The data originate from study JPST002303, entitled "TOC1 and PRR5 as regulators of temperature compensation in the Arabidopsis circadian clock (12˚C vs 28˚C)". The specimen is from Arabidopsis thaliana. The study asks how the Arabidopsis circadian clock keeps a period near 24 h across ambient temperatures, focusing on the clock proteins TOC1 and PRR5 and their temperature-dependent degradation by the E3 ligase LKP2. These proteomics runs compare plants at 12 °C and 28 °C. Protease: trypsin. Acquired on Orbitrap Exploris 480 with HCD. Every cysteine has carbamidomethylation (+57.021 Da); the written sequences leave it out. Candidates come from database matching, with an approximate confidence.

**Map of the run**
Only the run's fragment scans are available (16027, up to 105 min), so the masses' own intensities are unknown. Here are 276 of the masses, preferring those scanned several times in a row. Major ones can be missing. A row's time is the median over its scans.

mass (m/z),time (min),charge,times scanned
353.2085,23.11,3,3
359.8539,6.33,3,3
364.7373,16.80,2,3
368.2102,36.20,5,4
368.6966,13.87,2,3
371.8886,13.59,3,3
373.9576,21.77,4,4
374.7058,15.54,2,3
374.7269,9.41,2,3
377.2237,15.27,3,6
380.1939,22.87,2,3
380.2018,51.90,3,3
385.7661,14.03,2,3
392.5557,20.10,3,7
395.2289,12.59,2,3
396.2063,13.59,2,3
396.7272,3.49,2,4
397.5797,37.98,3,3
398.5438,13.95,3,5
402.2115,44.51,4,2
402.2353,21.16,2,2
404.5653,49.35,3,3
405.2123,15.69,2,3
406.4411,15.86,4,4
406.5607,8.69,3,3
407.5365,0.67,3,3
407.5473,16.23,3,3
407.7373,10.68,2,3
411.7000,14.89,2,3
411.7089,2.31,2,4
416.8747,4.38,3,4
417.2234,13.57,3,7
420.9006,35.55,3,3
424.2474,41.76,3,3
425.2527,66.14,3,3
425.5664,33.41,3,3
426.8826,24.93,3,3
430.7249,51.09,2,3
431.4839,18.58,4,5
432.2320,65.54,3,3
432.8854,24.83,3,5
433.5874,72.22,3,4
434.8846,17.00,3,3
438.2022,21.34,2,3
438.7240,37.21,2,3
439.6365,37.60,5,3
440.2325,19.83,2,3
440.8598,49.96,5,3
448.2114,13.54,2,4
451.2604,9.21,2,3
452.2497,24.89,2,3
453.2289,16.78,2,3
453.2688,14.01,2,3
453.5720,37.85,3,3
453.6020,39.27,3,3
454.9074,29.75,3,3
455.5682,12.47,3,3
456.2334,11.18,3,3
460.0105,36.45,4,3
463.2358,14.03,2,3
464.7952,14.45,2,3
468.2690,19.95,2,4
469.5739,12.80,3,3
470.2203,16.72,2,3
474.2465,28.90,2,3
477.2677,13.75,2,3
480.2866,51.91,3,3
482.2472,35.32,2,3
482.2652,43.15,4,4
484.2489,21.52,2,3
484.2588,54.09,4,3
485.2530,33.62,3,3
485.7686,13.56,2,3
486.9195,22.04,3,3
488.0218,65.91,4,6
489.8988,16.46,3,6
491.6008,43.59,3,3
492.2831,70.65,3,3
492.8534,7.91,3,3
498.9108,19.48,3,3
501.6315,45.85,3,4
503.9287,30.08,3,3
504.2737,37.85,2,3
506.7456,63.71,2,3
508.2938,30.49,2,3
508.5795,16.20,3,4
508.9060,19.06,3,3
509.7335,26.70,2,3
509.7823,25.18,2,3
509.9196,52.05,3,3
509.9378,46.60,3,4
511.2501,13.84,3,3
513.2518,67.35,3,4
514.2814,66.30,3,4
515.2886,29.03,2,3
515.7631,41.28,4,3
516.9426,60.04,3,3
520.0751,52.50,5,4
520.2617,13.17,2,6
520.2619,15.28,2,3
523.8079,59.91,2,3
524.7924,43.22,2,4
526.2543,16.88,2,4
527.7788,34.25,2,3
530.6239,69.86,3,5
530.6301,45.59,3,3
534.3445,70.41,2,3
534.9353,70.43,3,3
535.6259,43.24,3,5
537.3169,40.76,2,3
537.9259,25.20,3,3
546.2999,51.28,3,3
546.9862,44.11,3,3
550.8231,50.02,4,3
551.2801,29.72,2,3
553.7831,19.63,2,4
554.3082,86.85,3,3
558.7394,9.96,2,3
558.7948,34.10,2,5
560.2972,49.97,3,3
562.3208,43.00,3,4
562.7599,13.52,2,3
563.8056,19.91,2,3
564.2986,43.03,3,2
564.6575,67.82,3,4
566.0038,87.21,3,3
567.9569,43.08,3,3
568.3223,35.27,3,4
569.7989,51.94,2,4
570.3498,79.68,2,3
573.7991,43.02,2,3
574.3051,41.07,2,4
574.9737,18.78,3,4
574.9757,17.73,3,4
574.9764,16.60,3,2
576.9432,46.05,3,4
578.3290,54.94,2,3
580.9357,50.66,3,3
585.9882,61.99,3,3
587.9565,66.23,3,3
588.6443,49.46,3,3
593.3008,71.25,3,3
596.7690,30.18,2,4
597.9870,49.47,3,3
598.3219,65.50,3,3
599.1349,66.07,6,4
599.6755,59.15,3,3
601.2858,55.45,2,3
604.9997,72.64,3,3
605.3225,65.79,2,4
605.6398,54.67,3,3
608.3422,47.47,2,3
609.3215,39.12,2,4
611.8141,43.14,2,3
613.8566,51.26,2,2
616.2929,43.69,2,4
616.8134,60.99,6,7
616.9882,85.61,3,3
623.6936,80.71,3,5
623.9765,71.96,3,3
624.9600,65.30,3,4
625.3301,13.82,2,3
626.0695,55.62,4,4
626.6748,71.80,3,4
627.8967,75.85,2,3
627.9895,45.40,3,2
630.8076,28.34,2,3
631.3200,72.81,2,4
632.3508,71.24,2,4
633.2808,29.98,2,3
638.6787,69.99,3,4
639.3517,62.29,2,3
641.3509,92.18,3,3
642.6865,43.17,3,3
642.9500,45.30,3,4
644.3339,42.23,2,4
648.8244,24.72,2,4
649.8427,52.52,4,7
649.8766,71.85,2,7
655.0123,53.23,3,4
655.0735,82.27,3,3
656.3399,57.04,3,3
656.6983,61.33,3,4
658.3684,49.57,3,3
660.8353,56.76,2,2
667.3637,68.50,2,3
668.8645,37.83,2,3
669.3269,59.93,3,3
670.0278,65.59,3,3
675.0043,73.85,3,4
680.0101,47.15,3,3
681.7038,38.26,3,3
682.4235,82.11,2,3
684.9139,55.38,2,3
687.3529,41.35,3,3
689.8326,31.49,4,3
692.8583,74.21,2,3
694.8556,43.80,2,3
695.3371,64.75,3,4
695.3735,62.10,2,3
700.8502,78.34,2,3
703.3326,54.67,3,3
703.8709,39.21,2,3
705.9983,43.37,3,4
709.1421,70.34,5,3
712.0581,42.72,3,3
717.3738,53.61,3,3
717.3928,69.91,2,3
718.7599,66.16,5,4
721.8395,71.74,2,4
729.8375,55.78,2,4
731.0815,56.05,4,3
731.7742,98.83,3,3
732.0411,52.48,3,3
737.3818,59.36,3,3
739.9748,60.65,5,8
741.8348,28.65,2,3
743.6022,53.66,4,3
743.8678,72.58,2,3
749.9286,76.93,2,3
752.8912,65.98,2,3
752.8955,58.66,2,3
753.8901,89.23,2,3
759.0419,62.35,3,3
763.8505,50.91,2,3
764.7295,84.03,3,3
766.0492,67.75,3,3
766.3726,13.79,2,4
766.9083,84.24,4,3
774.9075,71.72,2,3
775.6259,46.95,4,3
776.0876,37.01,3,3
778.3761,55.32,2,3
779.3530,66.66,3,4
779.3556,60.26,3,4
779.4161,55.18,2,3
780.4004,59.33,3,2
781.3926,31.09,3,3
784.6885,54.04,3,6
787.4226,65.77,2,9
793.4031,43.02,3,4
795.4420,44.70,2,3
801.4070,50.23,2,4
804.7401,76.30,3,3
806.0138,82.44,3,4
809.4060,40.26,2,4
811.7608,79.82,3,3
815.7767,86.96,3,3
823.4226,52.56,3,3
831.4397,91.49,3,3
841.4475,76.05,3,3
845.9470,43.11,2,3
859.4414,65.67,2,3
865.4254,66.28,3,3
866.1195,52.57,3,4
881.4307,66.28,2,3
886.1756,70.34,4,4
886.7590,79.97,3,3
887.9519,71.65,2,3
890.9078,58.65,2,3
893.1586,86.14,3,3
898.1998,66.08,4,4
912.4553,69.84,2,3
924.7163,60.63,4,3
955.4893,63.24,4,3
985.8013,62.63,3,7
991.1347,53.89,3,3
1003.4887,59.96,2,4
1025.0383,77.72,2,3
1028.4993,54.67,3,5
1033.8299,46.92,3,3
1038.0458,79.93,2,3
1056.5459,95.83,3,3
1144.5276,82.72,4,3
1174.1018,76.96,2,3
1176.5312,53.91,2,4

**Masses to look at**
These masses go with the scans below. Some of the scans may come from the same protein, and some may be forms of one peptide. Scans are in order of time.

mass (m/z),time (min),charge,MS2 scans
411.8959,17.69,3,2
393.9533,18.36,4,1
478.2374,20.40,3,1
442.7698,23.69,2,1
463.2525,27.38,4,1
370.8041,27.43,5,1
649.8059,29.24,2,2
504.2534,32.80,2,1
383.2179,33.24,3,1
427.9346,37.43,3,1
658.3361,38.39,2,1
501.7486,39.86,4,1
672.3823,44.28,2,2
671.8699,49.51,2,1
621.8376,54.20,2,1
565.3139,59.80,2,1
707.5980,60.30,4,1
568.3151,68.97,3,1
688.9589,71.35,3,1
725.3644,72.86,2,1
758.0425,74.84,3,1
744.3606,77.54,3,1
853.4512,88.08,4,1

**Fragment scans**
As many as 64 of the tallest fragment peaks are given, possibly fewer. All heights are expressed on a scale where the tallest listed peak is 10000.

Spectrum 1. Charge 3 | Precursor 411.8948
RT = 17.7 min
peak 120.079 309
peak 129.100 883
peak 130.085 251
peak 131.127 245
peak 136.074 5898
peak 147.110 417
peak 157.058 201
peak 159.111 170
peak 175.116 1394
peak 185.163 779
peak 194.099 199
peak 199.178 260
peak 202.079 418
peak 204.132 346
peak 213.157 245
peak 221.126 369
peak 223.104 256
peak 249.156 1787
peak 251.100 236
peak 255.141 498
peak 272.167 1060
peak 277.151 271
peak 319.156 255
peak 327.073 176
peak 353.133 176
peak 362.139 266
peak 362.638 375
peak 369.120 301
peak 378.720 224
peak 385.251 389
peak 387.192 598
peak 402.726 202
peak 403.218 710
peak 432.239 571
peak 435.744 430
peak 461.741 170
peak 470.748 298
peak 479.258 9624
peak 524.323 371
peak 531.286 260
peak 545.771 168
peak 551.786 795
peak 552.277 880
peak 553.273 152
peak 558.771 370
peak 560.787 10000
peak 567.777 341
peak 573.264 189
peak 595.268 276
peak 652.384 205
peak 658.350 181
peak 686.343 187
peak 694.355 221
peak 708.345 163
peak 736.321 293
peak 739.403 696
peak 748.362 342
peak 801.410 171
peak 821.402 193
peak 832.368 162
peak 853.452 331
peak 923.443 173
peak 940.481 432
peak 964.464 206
Candidates:
1. IYSNSQRIPR | 0.99
Assigned peaks: {"imm(Y)": 136.074, "y1": 175.116, "internal SN": 202.079, "internal YS-CO": 223.104, "a2": 249.156, "internal YS": 251.100, "y2-NH3": 255.141, "y2": 272.167, "b2": 277.151, "y6^2": 378.720, "y3": 385.251, "y7^2": 435.744, "y8-NH3^2": 470.748, "y8^2": 479.258, "y4-NH3": 524.323, "y9-H2O^2": 551.786, "y9-NH3^2": 552.277, "y9^2": 560.787, "y5-NH3": 652.384, "y6-NH3": 739.403, "y7-NH3": 853.452, "y8-NH3": 940.481}

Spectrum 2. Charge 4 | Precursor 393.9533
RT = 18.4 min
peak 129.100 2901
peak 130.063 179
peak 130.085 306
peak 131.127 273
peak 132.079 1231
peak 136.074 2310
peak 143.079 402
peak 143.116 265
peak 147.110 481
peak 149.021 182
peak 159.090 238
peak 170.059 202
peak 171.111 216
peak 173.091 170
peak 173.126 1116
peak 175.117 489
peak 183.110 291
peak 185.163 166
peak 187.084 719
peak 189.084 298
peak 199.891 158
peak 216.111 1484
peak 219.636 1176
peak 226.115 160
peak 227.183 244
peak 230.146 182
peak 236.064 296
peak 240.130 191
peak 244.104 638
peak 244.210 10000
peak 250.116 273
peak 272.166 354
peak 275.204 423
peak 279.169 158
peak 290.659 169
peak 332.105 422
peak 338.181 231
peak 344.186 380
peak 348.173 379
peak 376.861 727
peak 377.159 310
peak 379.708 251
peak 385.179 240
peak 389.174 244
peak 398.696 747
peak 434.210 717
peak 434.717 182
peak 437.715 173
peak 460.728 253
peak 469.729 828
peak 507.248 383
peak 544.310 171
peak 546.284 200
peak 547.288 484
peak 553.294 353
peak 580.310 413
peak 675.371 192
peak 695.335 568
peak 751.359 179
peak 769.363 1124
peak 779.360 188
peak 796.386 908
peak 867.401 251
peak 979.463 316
Candidates:
1. TKNYPTVSEDYKK | 0.99
Assigned peaks: {"y1-H2O": 129.100, "y1-NH3": 130.085, "imm(Y)": 136.074, "y1": 147.110, "y3^2": 219.636, "b2": 230.146, "y2": 275.204, "b3": 344.186, "y7^2": 434.717, "b8-NH3^2": 437.715, "b4": 507.248, "y4": 553.294, "y6": 769.363}

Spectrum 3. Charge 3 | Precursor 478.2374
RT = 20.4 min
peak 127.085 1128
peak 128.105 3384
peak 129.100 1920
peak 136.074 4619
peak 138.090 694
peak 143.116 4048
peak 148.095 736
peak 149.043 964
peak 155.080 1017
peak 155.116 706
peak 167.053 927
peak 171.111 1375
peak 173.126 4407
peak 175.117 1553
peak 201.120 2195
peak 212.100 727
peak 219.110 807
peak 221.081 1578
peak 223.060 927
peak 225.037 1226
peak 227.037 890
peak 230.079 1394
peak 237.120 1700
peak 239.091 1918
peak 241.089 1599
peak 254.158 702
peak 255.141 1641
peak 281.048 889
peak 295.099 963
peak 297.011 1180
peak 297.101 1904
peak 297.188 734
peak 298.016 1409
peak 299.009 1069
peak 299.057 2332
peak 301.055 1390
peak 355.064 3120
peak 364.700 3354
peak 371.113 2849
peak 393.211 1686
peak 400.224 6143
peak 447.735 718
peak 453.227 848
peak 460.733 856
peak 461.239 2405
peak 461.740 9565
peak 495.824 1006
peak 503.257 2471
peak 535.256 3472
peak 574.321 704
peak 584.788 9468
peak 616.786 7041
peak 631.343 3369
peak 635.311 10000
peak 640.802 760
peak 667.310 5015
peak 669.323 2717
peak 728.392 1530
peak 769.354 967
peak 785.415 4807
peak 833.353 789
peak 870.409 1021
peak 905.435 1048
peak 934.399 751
Candidates:
1. VTYM[Oxidation]PRPGDGAPR | 0.99
Assigned peaks: {"imm(Y)": 136.074, "a2": 173.126, "y1": 175.117, "b2": 201.120, "y2-H2O": 254.158, "y2-NH3": 255.141, "y4": 400.224, "y9-NH3^2": 453.227, "y9^2": 461.740, "y10-CH4SO^2": 503.257, "y10^2": 535.256, "y11-CH4SO^2": 584.788, "y11^2": 616.786, "y12-CH4SO^2": 635.311, "y12^2": 667.310, "y7": 669.323}

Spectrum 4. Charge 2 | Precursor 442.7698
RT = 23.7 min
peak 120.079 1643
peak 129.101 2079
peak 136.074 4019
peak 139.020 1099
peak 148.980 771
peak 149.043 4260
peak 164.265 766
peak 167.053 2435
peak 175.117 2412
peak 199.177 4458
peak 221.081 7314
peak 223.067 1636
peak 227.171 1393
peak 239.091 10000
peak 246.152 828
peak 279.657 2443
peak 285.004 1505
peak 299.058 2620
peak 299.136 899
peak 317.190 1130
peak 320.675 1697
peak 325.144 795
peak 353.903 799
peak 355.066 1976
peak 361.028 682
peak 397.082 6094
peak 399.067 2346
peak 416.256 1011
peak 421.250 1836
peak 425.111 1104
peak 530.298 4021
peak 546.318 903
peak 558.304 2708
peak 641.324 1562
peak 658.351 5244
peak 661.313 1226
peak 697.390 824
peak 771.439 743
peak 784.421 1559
Candidates:
1. LLQNVAAR | 0.99
Assigned peaks: {"y1": 175.117, "a2": 199.177, "b2": 227.171, "y2": 246.152, "y3": 317.190, "y4": 416.256, "y5": 530.298, "y6-NH3": 641.324, "y6": 658.351, "y7": 771.439}

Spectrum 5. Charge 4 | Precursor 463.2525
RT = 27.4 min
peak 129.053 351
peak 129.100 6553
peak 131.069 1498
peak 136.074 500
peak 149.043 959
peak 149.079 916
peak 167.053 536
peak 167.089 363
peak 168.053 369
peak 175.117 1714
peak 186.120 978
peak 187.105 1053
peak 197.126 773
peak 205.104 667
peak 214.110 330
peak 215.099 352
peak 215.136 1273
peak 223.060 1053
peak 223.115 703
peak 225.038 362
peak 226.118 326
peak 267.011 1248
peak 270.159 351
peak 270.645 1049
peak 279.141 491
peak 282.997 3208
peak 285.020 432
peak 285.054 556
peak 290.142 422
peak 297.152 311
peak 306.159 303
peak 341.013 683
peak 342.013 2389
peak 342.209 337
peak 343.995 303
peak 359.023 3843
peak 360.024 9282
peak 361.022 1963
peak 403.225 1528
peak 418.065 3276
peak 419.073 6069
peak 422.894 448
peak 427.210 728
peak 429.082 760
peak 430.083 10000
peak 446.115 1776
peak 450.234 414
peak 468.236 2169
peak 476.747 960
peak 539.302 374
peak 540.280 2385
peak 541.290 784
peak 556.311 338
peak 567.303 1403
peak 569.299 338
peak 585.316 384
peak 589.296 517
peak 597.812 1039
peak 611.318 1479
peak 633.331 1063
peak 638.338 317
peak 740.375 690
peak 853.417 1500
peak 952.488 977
Candidates:
1. ELKDVAGGKVNQAHLDR | 0.99
Assigned peaks: {"y1": 175.117, "a2": 215.136, "y4^2": 270.645, "y2": 290.142, "y5^2": 306.159, "internal KVN": 342.209, "y3": 403.225, "y7^2": 427.210, "b4-H2O": 468.236, "y8^2": 476.747, "y4": 540.280, "b5-H2O": 567.303, "y10^2": 569.299, "b5": 585.316, "y11-NH3^2": 589.296, "y11^2": 597.812, "y5": 611.318, "y12^2": 633.331, "b6-H2O": 638.338, "y14^2": 740.375, "y7": 853.417, "y8": 952.488}

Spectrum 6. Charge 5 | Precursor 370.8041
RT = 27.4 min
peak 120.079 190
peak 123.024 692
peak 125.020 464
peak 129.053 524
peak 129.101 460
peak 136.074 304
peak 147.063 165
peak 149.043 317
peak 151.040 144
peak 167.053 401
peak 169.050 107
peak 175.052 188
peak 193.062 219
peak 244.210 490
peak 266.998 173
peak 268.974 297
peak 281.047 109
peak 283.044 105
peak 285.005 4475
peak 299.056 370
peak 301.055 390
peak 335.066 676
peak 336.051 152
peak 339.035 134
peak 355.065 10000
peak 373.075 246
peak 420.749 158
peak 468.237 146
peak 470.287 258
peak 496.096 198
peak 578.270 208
Candidates:
1. ELKDVAGGKVNQAHLDR | 0.60
2. anything else | 0.40
Assigned peaks: {"b4-H2O": 468.237}

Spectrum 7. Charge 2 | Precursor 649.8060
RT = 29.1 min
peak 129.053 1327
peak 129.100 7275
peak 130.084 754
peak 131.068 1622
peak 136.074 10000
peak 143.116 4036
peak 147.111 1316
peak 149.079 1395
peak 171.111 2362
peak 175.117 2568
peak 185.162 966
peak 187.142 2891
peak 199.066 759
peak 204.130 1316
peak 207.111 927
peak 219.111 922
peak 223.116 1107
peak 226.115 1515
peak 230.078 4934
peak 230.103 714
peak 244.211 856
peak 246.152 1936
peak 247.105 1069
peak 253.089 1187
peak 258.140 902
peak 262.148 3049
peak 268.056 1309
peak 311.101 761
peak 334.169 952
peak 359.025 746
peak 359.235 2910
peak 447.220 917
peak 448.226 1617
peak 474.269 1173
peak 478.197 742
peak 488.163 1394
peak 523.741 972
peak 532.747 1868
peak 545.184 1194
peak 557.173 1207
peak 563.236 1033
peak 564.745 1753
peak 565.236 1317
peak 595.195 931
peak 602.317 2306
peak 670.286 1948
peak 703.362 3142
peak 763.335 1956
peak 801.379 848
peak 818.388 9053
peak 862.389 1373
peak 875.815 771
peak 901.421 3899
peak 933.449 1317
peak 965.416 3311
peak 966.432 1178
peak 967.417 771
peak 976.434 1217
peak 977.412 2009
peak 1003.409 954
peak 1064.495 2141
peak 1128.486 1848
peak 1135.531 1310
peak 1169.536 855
Candidates:
1. VAYM[Oxidation]DTQDIAR | 0.99
Assigned peaks: {"imm(Y)": 136.074, "a2": 143.116, "b2": 171.111, "y1": 175.117, "y2": 246.152, "b3": 334.169, "y3": 359.235, "y4": 474.269, "y9-CH4SO^2": 532.747, "y9^2": 564.745, "y5": 602.317, "y6": 703.362, "y7": 818.388, "y8-CH4SO": 901.421, "y8": 965.416, "y9": 1128.486}

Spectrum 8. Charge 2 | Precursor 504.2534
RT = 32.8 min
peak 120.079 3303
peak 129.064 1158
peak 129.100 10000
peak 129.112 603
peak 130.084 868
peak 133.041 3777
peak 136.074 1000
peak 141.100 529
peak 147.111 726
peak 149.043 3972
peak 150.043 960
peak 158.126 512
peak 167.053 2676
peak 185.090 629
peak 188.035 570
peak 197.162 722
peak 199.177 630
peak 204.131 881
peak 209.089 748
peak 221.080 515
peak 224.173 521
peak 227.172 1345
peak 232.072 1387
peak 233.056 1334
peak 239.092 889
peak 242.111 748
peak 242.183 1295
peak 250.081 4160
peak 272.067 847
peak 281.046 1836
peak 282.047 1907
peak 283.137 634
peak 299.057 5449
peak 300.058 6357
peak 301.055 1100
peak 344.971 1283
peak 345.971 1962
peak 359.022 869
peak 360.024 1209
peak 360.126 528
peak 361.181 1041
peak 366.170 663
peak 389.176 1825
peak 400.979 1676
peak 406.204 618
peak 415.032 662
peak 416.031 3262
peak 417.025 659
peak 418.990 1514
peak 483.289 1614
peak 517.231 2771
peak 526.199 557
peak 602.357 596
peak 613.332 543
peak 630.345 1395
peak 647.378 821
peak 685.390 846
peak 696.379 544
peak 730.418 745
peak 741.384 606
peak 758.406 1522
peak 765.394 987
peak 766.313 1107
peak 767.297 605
Candidates:
1. KLPSGFQCA | 0.90
Assigned peaks: {"imm(F)": 120.079, "imm(C(cam))": 133.041, "b2-H2O": 224.173, "y2-H2O": 232.072, "b2": 242.183, "y2": 250.081, "b5": 483.289, "a6": 602.357, "b6-NH3": 613.332, "b6": 630.345, "a7": 730.418, "b7-NH3": 741.384, "b7": 758.406, "y7": 766.313}

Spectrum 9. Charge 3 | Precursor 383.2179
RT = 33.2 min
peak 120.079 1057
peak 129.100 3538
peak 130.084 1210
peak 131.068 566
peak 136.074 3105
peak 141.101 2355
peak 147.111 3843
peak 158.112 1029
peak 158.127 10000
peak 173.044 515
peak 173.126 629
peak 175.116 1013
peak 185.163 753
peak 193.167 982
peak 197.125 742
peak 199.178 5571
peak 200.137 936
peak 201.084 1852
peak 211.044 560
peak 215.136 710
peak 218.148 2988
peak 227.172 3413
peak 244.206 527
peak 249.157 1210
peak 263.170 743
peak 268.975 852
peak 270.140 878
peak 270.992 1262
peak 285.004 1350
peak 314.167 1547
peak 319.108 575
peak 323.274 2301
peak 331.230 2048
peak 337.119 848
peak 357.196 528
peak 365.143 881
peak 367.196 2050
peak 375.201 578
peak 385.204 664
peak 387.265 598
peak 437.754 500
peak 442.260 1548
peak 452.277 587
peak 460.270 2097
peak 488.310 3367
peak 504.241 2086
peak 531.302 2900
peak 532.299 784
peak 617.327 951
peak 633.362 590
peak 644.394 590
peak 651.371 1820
Candidates:
1. M[Oxidation]KVEIAELAK | 0.99
Assigned peaks: {"y1-H2O": 129.100, "y1-NH3": 130.084, "y1": 147.111, "y2-H2O": 200.137, "y2": 218.148, "internal EIA": 314.167, "y3": 331.230, "b3": 375.201, "internal AELA": 385.204, "y4-H2O": 442.260, "y4": 460.270, "b4": 504.241, "y5": 531.302, "b5": 617.327, "y6": 644.394}

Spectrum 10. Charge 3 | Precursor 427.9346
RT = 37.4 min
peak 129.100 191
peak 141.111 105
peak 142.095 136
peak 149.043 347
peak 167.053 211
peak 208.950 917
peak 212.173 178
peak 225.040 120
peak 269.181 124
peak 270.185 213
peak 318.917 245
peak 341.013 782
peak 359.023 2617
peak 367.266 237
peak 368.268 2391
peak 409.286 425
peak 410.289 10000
Candidates:
1. LIKPDLGRIEK | 0.60
2. anything else | 0.40
Assigned peaks: nothing assigned

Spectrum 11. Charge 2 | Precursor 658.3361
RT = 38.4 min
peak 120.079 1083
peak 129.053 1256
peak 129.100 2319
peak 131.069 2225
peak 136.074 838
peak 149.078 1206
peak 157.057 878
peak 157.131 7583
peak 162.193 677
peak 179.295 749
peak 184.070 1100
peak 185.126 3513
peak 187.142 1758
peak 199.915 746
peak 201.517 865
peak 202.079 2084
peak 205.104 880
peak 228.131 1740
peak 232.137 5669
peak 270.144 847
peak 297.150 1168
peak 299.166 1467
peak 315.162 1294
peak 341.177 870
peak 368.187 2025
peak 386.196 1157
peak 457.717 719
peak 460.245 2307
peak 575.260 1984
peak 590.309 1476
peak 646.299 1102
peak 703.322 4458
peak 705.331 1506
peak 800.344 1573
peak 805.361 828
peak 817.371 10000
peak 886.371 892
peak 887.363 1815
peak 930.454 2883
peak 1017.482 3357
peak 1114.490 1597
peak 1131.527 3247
Candidates:
1. AINSLNGADLDGR | 0.99
Assigned peaks: {"a2": 157.131, "internal NS-H2O": 184.070, "b2": 185.126, "internal NS": 202.079, "internal IN": 228.131, "y2": 232.137, "internal INS-H2O": 297.150, "b3": 299.166, "internal INS": 315.162, "b4-H2O": 368.187, "b4": 386.196, "y4": 460.245, "y5": 575.260, "y6": 646.299, "y7": 703.322, "y8-NH3": 800.344, "y8": 817.371, "y9": 930.454, "y10": 1017.482, "y11-NH3": 1114.490, "y11": 1131.527}

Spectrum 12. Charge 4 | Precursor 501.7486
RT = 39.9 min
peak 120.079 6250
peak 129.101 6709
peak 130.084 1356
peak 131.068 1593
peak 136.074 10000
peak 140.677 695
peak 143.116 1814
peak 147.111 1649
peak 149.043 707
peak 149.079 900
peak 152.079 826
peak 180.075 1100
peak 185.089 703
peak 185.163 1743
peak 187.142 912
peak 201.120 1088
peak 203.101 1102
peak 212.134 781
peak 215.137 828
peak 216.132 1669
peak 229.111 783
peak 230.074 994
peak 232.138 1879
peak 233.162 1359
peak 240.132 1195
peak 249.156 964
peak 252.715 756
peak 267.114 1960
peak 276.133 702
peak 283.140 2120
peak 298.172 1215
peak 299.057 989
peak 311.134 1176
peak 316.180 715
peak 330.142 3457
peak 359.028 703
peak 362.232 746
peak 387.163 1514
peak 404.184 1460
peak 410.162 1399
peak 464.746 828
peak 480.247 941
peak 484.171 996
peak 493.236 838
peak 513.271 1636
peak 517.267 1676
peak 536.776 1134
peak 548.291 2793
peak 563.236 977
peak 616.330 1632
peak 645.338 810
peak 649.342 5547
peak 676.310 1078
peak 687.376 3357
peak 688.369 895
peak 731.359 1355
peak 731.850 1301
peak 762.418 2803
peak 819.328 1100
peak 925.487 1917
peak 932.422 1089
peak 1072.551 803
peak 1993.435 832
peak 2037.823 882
Candidates:
1. M[Oxidation]KEGQNDIFYITGESKK | 0.90
Assigned peaks: {"imm(F)": 120.079, "y1-H2O": 129.101, "y1-NH3": 130.084, "imm(Y)": 136.074, "y1": 147.111, "b2-CH4SO": 212.134, "b2": 276.133, "y3": 362.232, "b3-H2O": 387.163, "b7^2": 410.162, "y9^2": 536.776, "y5": 548.291, "y6": 649.342, "y7": 762.418, "b7": 819.328, "y8": 925.487, "y9": 1072.551}

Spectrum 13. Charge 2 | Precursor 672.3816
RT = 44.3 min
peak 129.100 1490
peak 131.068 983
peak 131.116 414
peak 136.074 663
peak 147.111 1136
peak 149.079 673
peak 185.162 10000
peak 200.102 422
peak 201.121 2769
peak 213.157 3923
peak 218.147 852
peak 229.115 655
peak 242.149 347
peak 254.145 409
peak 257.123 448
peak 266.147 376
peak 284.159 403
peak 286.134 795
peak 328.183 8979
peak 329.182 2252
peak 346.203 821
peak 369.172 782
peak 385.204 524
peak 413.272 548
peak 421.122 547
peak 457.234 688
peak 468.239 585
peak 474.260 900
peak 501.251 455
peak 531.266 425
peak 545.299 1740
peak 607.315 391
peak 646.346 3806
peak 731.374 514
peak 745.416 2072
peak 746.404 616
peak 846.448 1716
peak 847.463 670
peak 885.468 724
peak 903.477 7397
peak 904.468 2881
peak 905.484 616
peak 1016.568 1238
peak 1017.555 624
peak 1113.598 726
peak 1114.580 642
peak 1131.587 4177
Candidates:
1. LVDIGTVTAQQAK | 0.99
Assigned peaks: {"y1-H2O": 129.100, "y1": 147.111, "a2": 185.162, "internal AQ": 200.102, "y2-NH3": 201.121, "b2": 213.157, "y2": 218.147, "internal DI": 229.115, "internal QQ": 257.123, "internal DIG": 286.134, "b3": 328.183, "y3-NH3": 329.182, "y3": 346.203, "internal VDIG": 385.204, "y4-NH3": 457.234, "y4": 474.260, "y5": 545.299, "y12-NH3^2": 607.315, "y6": 646.346, "y7": 745.416, "y8": 846.448, "y9-H2O": 885.468, "y9": 903.477, "y10": 1016.568, "y11": 1131.587}

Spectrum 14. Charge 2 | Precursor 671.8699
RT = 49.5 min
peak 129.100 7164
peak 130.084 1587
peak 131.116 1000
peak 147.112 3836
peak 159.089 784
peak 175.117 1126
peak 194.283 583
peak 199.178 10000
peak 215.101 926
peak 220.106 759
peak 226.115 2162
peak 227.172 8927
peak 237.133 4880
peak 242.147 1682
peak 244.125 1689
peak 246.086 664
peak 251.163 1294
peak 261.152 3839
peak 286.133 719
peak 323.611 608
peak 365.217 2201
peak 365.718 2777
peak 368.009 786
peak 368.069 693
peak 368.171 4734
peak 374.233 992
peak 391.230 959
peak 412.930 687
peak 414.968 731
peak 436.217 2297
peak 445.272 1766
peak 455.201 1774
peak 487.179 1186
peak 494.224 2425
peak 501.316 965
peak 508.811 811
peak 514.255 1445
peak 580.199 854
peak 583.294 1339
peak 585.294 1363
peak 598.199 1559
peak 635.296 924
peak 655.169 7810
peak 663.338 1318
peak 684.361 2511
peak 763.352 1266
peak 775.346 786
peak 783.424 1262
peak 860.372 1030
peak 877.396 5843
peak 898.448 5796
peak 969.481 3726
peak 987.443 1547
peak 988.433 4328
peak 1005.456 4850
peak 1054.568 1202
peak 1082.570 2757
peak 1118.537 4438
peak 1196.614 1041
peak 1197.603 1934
Candidates:
1. RIEDAVVDALNK | 0.99
Assigned peaks: {"y1-H2O": 129.100, "y1-NH3": 130.084, "y1": 147.112, "y2-NH3": 244.125, "y2": 261.152, "internal DAV": 286.133, "y3": 374.233, "y4": 445.272, "b4": 514.255, "b5": 585.294, "precursor-NH3^2": 663.338, "b6": 684.361, "b7": 783.424, "b8": 898.448, "b9": 969.481, "b10": 1082.570, "b11": 1196.614}

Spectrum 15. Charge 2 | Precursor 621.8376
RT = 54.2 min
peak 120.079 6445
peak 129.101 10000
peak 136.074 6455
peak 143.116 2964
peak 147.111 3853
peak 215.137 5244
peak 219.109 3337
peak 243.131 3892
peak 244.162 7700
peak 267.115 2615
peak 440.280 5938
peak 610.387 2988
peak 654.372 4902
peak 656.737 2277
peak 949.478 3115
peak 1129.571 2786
Candidates:
1. IENFEAVPVPK | 0.99
Assigned peaks: {"imm(F)": 120.079, "y1-H2O": 129.101, "y1": 147.111, "a2": 215.137, "b2": 243.131, "y2": 244.162, "y4": 440.280, "y6": 610.387, "y10": 1129.571}

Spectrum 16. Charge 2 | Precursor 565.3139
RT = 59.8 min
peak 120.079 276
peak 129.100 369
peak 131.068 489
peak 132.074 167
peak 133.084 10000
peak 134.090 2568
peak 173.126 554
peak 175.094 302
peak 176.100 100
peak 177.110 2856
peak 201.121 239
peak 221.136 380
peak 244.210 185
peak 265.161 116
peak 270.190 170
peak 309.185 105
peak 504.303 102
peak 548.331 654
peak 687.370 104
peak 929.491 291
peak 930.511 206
Candidates:
1. TVELDAVLGGR | 0.60
2. anything else | 0.40
Assigned peaks: {"a2": 173.126, "b2": 201.121, "y7": 687.370, "y9": 929.491}

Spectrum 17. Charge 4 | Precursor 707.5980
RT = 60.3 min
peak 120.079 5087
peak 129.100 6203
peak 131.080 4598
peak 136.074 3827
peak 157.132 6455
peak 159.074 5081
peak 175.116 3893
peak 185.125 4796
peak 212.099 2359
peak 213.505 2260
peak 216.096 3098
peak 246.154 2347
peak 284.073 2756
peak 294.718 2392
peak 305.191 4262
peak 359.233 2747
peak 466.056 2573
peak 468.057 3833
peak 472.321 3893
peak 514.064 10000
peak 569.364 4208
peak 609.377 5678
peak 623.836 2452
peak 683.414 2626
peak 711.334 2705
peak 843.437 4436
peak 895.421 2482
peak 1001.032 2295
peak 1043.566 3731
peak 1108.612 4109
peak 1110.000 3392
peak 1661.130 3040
Candidates:
1. TGGPFGTM[Oxidation]RFDAEQAHGANSGIHIALR | 0.60
2. anything else | 0.40
Assigned peaks: {"imm(F)": 120.079, "a2": 131.080, "b2": 159.074, "y1": 175.116, "internal GGP": 212.099, "b3": 216.096, "y5^2": 305.191, "y3": 359.233, "y4": 472.321, "y5": 609.377, "y11": 1108.612, "b22^2": 1110.000}

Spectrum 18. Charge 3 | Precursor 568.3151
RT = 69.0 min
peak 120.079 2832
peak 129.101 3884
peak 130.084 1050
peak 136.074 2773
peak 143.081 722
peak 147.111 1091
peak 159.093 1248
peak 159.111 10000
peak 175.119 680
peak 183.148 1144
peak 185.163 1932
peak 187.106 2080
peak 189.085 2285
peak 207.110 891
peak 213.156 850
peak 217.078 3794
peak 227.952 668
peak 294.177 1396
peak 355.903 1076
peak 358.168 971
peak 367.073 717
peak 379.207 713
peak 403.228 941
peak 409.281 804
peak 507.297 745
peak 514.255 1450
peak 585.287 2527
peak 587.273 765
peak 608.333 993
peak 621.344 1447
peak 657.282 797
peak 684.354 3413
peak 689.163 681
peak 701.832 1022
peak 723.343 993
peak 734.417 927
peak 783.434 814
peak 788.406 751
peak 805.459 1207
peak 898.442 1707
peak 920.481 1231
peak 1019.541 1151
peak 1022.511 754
Compared with scan 14, this peptide measures about 360.20 Da heavier. Recurring here: scan 14's b4, b5, b6, b7 and b8. Shifted by that mass: scan 14's y1 to 507.297 (y4 here), y2 to 621.344 (y5 here), y3 to 734.417 (y6 here), y4 to 805.459 (y7 here).
Candidates:
1. RIEDAVVDALNKGFR | 0.99
Assigned peaks: {"imm(F)": 120.079, "y1": 175.119, "y3": 379.207, "y7^2": 403.228, "y4": 507.297, "b4": 514.255, "b5": 585.287, "y5": 621.344, "b6": 684.354, "y6": 734.417, "b7": 783.434, "y7": 805.459, "b8": 898.442, "y8": 920.481, "y9": 1019.541}

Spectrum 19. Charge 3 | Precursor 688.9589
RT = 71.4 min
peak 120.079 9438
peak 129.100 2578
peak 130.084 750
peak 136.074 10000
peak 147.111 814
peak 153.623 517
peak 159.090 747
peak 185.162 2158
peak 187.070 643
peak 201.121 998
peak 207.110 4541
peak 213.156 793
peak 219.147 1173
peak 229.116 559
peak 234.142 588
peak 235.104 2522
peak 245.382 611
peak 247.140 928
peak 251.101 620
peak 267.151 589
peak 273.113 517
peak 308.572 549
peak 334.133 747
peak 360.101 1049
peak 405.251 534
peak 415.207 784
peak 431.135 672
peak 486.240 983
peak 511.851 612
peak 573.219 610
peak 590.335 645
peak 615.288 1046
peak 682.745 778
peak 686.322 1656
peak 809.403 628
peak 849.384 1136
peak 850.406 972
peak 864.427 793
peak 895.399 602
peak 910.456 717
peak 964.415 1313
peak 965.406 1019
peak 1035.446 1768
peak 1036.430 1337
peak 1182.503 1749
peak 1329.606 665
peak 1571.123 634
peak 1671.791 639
Candidates:
1. YAADEDAFFADYAEAHMK | 0.99
Assigned peaks: {"imm(F)": 120.079, "y1-H2O": 129.100, "y1-NH3": 130.084, "imm(Y)": 136.074, "y1": 147.111, "internal AD": 187.070, "a2": 207.110, "b2": 235.104, "internal DED": 360.101, "y3": 415.207, "internal ADED": 431.135, "y4": 486.240, "y5": 615.288, "y6": 686.322, "y7": 849.384, "y8": 964.415, "y9": 1035.446, "y10": 1182.503, "y11": 1329.606}

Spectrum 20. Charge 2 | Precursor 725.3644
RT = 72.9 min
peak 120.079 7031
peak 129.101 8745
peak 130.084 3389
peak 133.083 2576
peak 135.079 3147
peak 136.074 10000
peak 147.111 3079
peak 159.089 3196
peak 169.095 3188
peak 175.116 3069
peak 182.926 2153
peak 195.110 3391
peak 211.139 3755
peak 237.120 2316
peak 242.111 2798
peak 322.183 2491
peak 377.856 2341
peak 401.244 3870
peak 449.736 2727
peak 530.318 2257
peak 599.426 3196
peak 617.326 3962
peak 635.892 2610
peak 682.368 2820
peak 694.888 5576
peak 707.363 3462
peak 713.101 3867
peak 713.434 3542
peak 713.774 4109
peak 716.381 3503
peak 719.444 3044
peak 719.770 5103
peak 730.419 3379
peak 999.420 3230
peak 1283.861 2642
Candidates: unassigned

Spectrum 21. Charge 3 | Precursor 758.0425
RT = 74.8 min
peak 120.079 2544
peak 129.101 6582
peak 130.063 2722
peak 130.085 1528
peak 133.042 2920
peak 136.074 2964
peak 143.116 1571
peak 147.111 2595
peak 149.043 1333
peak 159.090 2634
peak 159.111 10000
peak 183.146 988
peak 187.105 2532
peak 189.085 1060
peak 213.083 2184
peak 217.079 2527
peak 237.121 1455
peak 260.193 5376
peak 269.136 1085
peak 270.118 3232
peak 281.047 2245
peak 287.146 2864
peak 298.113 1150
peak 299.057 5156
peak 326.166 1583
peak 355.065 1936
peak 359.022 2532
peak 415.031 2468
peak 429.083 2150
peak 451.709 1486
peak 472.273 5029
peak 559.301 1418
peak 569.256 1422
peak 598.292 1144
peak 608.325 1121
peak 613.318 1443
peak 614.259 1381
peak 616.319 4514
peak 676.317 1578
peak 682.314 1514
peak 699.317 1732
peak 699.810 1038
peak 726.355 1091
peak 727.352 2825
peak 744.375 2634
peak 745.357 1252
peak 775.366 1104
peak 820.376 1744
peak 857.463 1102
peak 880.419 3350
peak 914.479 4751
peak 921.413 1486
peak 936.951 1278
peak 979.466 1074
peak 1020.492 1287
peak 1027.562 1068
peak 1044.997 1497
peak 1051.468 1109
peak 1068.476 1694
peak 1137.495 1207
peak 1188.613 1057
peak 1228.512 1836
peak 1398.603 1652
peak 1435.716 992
Candidates:
1. QWGSQLHTFCIGLQGSPDLK | 0.99
Assigned peaks: {"imm(F)": 120.079, "y1-H2O": 129.101, "y1-NH3": 130.085, "imm(C(cam))": 133.042, "y1": 147.111, "imm(W)": 159.090, "y2": 260.193, "a2": 287.146, "b2-NH3": 298.113, "internal PDL": 326.166, "y4": 472.273, "y5": 559.301, "b10-H2O^2": 614.259, "y6": 616.319, "b6-H2O": 682.314, "b12-H2O^2": 699.317, "b12-NH3^2": 699.810, "y7-NH3": 727.352, "y7": 744.375, "y8": 857.463, "y9": 914.479, "b8-NH3": 921.413, "y18^2": 979.466, "y10": 1027.562, "b9-NH3": 1068.476, "b10-NH3": 1228.512, "b12-NH3": 1398.603, "y13": 1435.716}

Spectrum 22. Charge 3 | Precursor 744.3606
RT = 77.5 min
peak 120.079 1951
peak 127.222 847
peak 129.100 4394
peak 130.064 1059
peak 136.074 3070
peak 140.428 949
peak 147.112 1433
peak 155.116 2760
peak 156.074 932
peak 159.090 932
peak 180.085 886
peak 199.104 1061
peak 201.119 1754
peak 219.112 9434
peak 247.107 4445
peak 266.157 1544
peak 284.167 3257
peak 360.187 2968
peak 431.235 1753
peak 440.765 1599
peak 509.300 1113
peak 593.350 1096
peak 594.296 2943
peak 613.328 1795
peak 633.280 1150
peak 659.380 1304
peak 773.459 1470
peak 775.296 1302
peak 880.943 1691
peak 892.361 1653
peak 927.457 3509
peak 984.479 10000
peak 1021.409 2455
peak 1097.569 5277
Candidates:
1. M[Oxidation]VLSGEGSDEILGGYLYFHK | 0.99
Assigned peaks: {"imm(F)": 120.079, "y1-H2O": 129.100, "imm(Y)": 136.074, "y1": 147.112, "internal LS": 201.119, "a2": 219.112, "b2": 247.107, "y2-H2O": 266.157, "y2": 284.167, "b3": 360.187, "y3": 431.235, "y4": 594.296, "b6": 633.280, "b9": 892.361, "y7": 927.457, "y8": 984.479, "b10": 1021.409, "y9": 1097.569}

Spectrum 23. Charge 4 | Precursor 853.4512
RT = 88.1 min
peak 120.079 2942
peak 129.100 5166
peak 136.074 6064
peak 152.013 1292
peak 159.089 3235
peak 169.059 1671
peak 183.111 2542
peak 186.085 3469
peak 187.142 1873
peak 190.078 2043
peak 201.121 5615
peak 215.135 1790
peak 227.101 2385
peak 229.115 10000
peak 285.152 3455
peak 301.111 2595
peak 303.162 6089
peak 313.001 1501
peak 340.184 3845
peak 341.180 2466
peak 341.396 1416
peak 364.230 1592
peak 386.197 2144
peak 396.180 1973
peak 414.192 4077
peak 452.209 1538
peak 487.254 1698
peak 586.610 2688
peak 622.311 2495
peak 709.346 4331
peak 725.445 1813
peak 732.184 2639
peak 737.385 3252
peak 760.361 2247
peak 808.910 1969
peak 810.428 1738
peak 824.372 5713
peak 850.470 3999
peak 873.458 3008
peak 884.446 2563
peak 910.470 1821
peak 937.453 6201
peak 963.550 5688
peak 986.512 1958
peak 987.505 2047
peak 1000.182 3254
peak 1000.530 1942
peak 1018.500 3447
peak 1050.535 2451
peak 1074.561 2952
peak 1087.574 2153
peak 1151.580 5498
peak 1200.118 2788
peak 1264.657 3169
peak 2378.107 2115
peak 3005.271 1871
Candidates:
1. LDGQPELFIHIIPDKTNNTLTIIDSGIGM[Oxidation]TK | 0.90
Assigned peaks: {"imm(F)": 120.079, "y1-H2O": 129.100, "a2": 201.121, "b2": 229.115, "internal DGQ": 301.111, "internal PEL": 340.184, "internal PDK": 341.180, "internal IHI": 364.230, "a4": 386.197, "b4-H2O": 396.180, "b4": 414.192, "y4": 452.209, "y6": 622.311, "y7": 709.346, "internal PELFIH": 737.385, "y8": 824.372, "y9-CH4SO": 873.458, "y9": 937.453, "y10": 1050.535, "y11": 1151.580, "y12": 1264.657}

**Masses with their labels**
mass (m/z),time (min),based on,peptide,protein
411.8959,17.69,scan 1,IYSNSQRIPR,rps8
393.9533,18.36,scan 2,TKNYPTVSEDYKK,APX1
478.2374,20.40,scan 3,VTYM[Oxidation]PRPGDGAPR,hypothetical protein (A0A7G2F3G0)
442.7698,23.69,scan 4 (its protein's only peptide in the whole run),LLQNVAAR,ACX2 (rests on one peptide)
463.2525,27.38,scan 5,ELKDVAGGKVNQAHLDR,MPPalpha1
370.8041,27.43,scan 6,ELKDVAGGKVNQAHLDR (uncertain),"MPPalpha1, if the peptide is right"
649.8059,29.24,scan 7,VAYM[Oxidation]DTQDIAR,hypothetical protein (A0A7G2F3G0)
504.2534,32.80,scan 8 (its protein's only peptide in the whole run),KLPSGFQCA,AZI1 (rests on one peptide)
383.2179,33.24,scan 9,M[Oxidation]KVEIAELAK,MPPalpha1
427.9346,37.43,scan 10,LIKPDLGRIEK (uncertain),"ASN2, if the peptide is right"
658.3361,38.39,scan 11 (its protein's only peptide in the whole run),AINSLNGADLDGR,CP29A (rests on one peptide)
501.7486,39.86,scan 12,M[Oxidation]KEGQNDIFYITGESKK,HSP90-2 (or a close relative)
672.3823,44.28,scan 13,LVDIGTVTAQQAK,NAD7
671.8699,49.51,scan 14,RIEDAVVDALNK,IMDH1
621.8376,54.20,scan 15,IENFEAVPVPK,VLN2
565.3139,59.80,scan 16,TVELDAVLGGR (uncertain),"VLN2, if the peptide is right"
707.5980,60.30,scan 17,TGGPFGTM[Oxidation]RFDAEQAHGANSGIHIALR (uncertain),"APX1, if the peptide is right"
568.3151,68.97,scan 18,RIEDAVVDALNKGFR,IMDH1
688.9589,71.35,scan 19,YAADEDAFFADYAEAHMK,APX1
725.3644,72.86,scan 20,unlabelled,-
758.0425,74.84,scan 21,QWGSQLHTFCIGLQGSPDLK,ASN2
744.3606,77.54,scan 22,M[Oxidation]VLSGEGSDEILGGYLYFHK,ASN2
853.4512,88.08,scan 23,LDGQPELFIHIIPDKTNNTLTIIDSGIGM[Oxidation]TK,HSP90-2 (or a close relative)

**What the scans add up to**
- Scans 2 and 19: 2 peptides of L-ascorbate peroxidase 1, cytosolic (APX1, Q05431). These scans cover residues 2-14 and 224-241 of its 250 residues. Scan 17 may belong here too.
- Scans 3 and 7: 2 peptides of hypothetical protein (AT9943_LOCUS17567, A0A7G2F3G0). These scans cover residues 26-38 and 609-619 of its 752 residues.
- Scans 5 and 9: 2 peptides of Probable mitochondrial-processing peptidase subunit alpha-1, mitochondrial (MPPalpha1, Q9ZU25). These scans cover residues 198-207 and 402-418 of its 503 residues. Scan 6 may belong here too.
- Scans 12 and 23: 2 peptides of Heat shock protein 90-2 (HSP90-2, P55737). These scans cover residues 57-87 and 455-471 of its 699 residues. Each could also come from a close relative.
- Scans 14 and 18: 2 peptides of 3-isopropylmalate dehydrogenase 1, chloroplastic (IMDH1, Q9FMT1). These scans cover residues 362-376 of its 409 residues.
- Scans 21 and 22: 2 peptides of Asparagine synthetase [glutamine-hydrolyzing] 2 (ASN2, Q9LV77). These scans cover residues 257-276 and 338-357 of its 578 residues. Scan 10 may belong here too.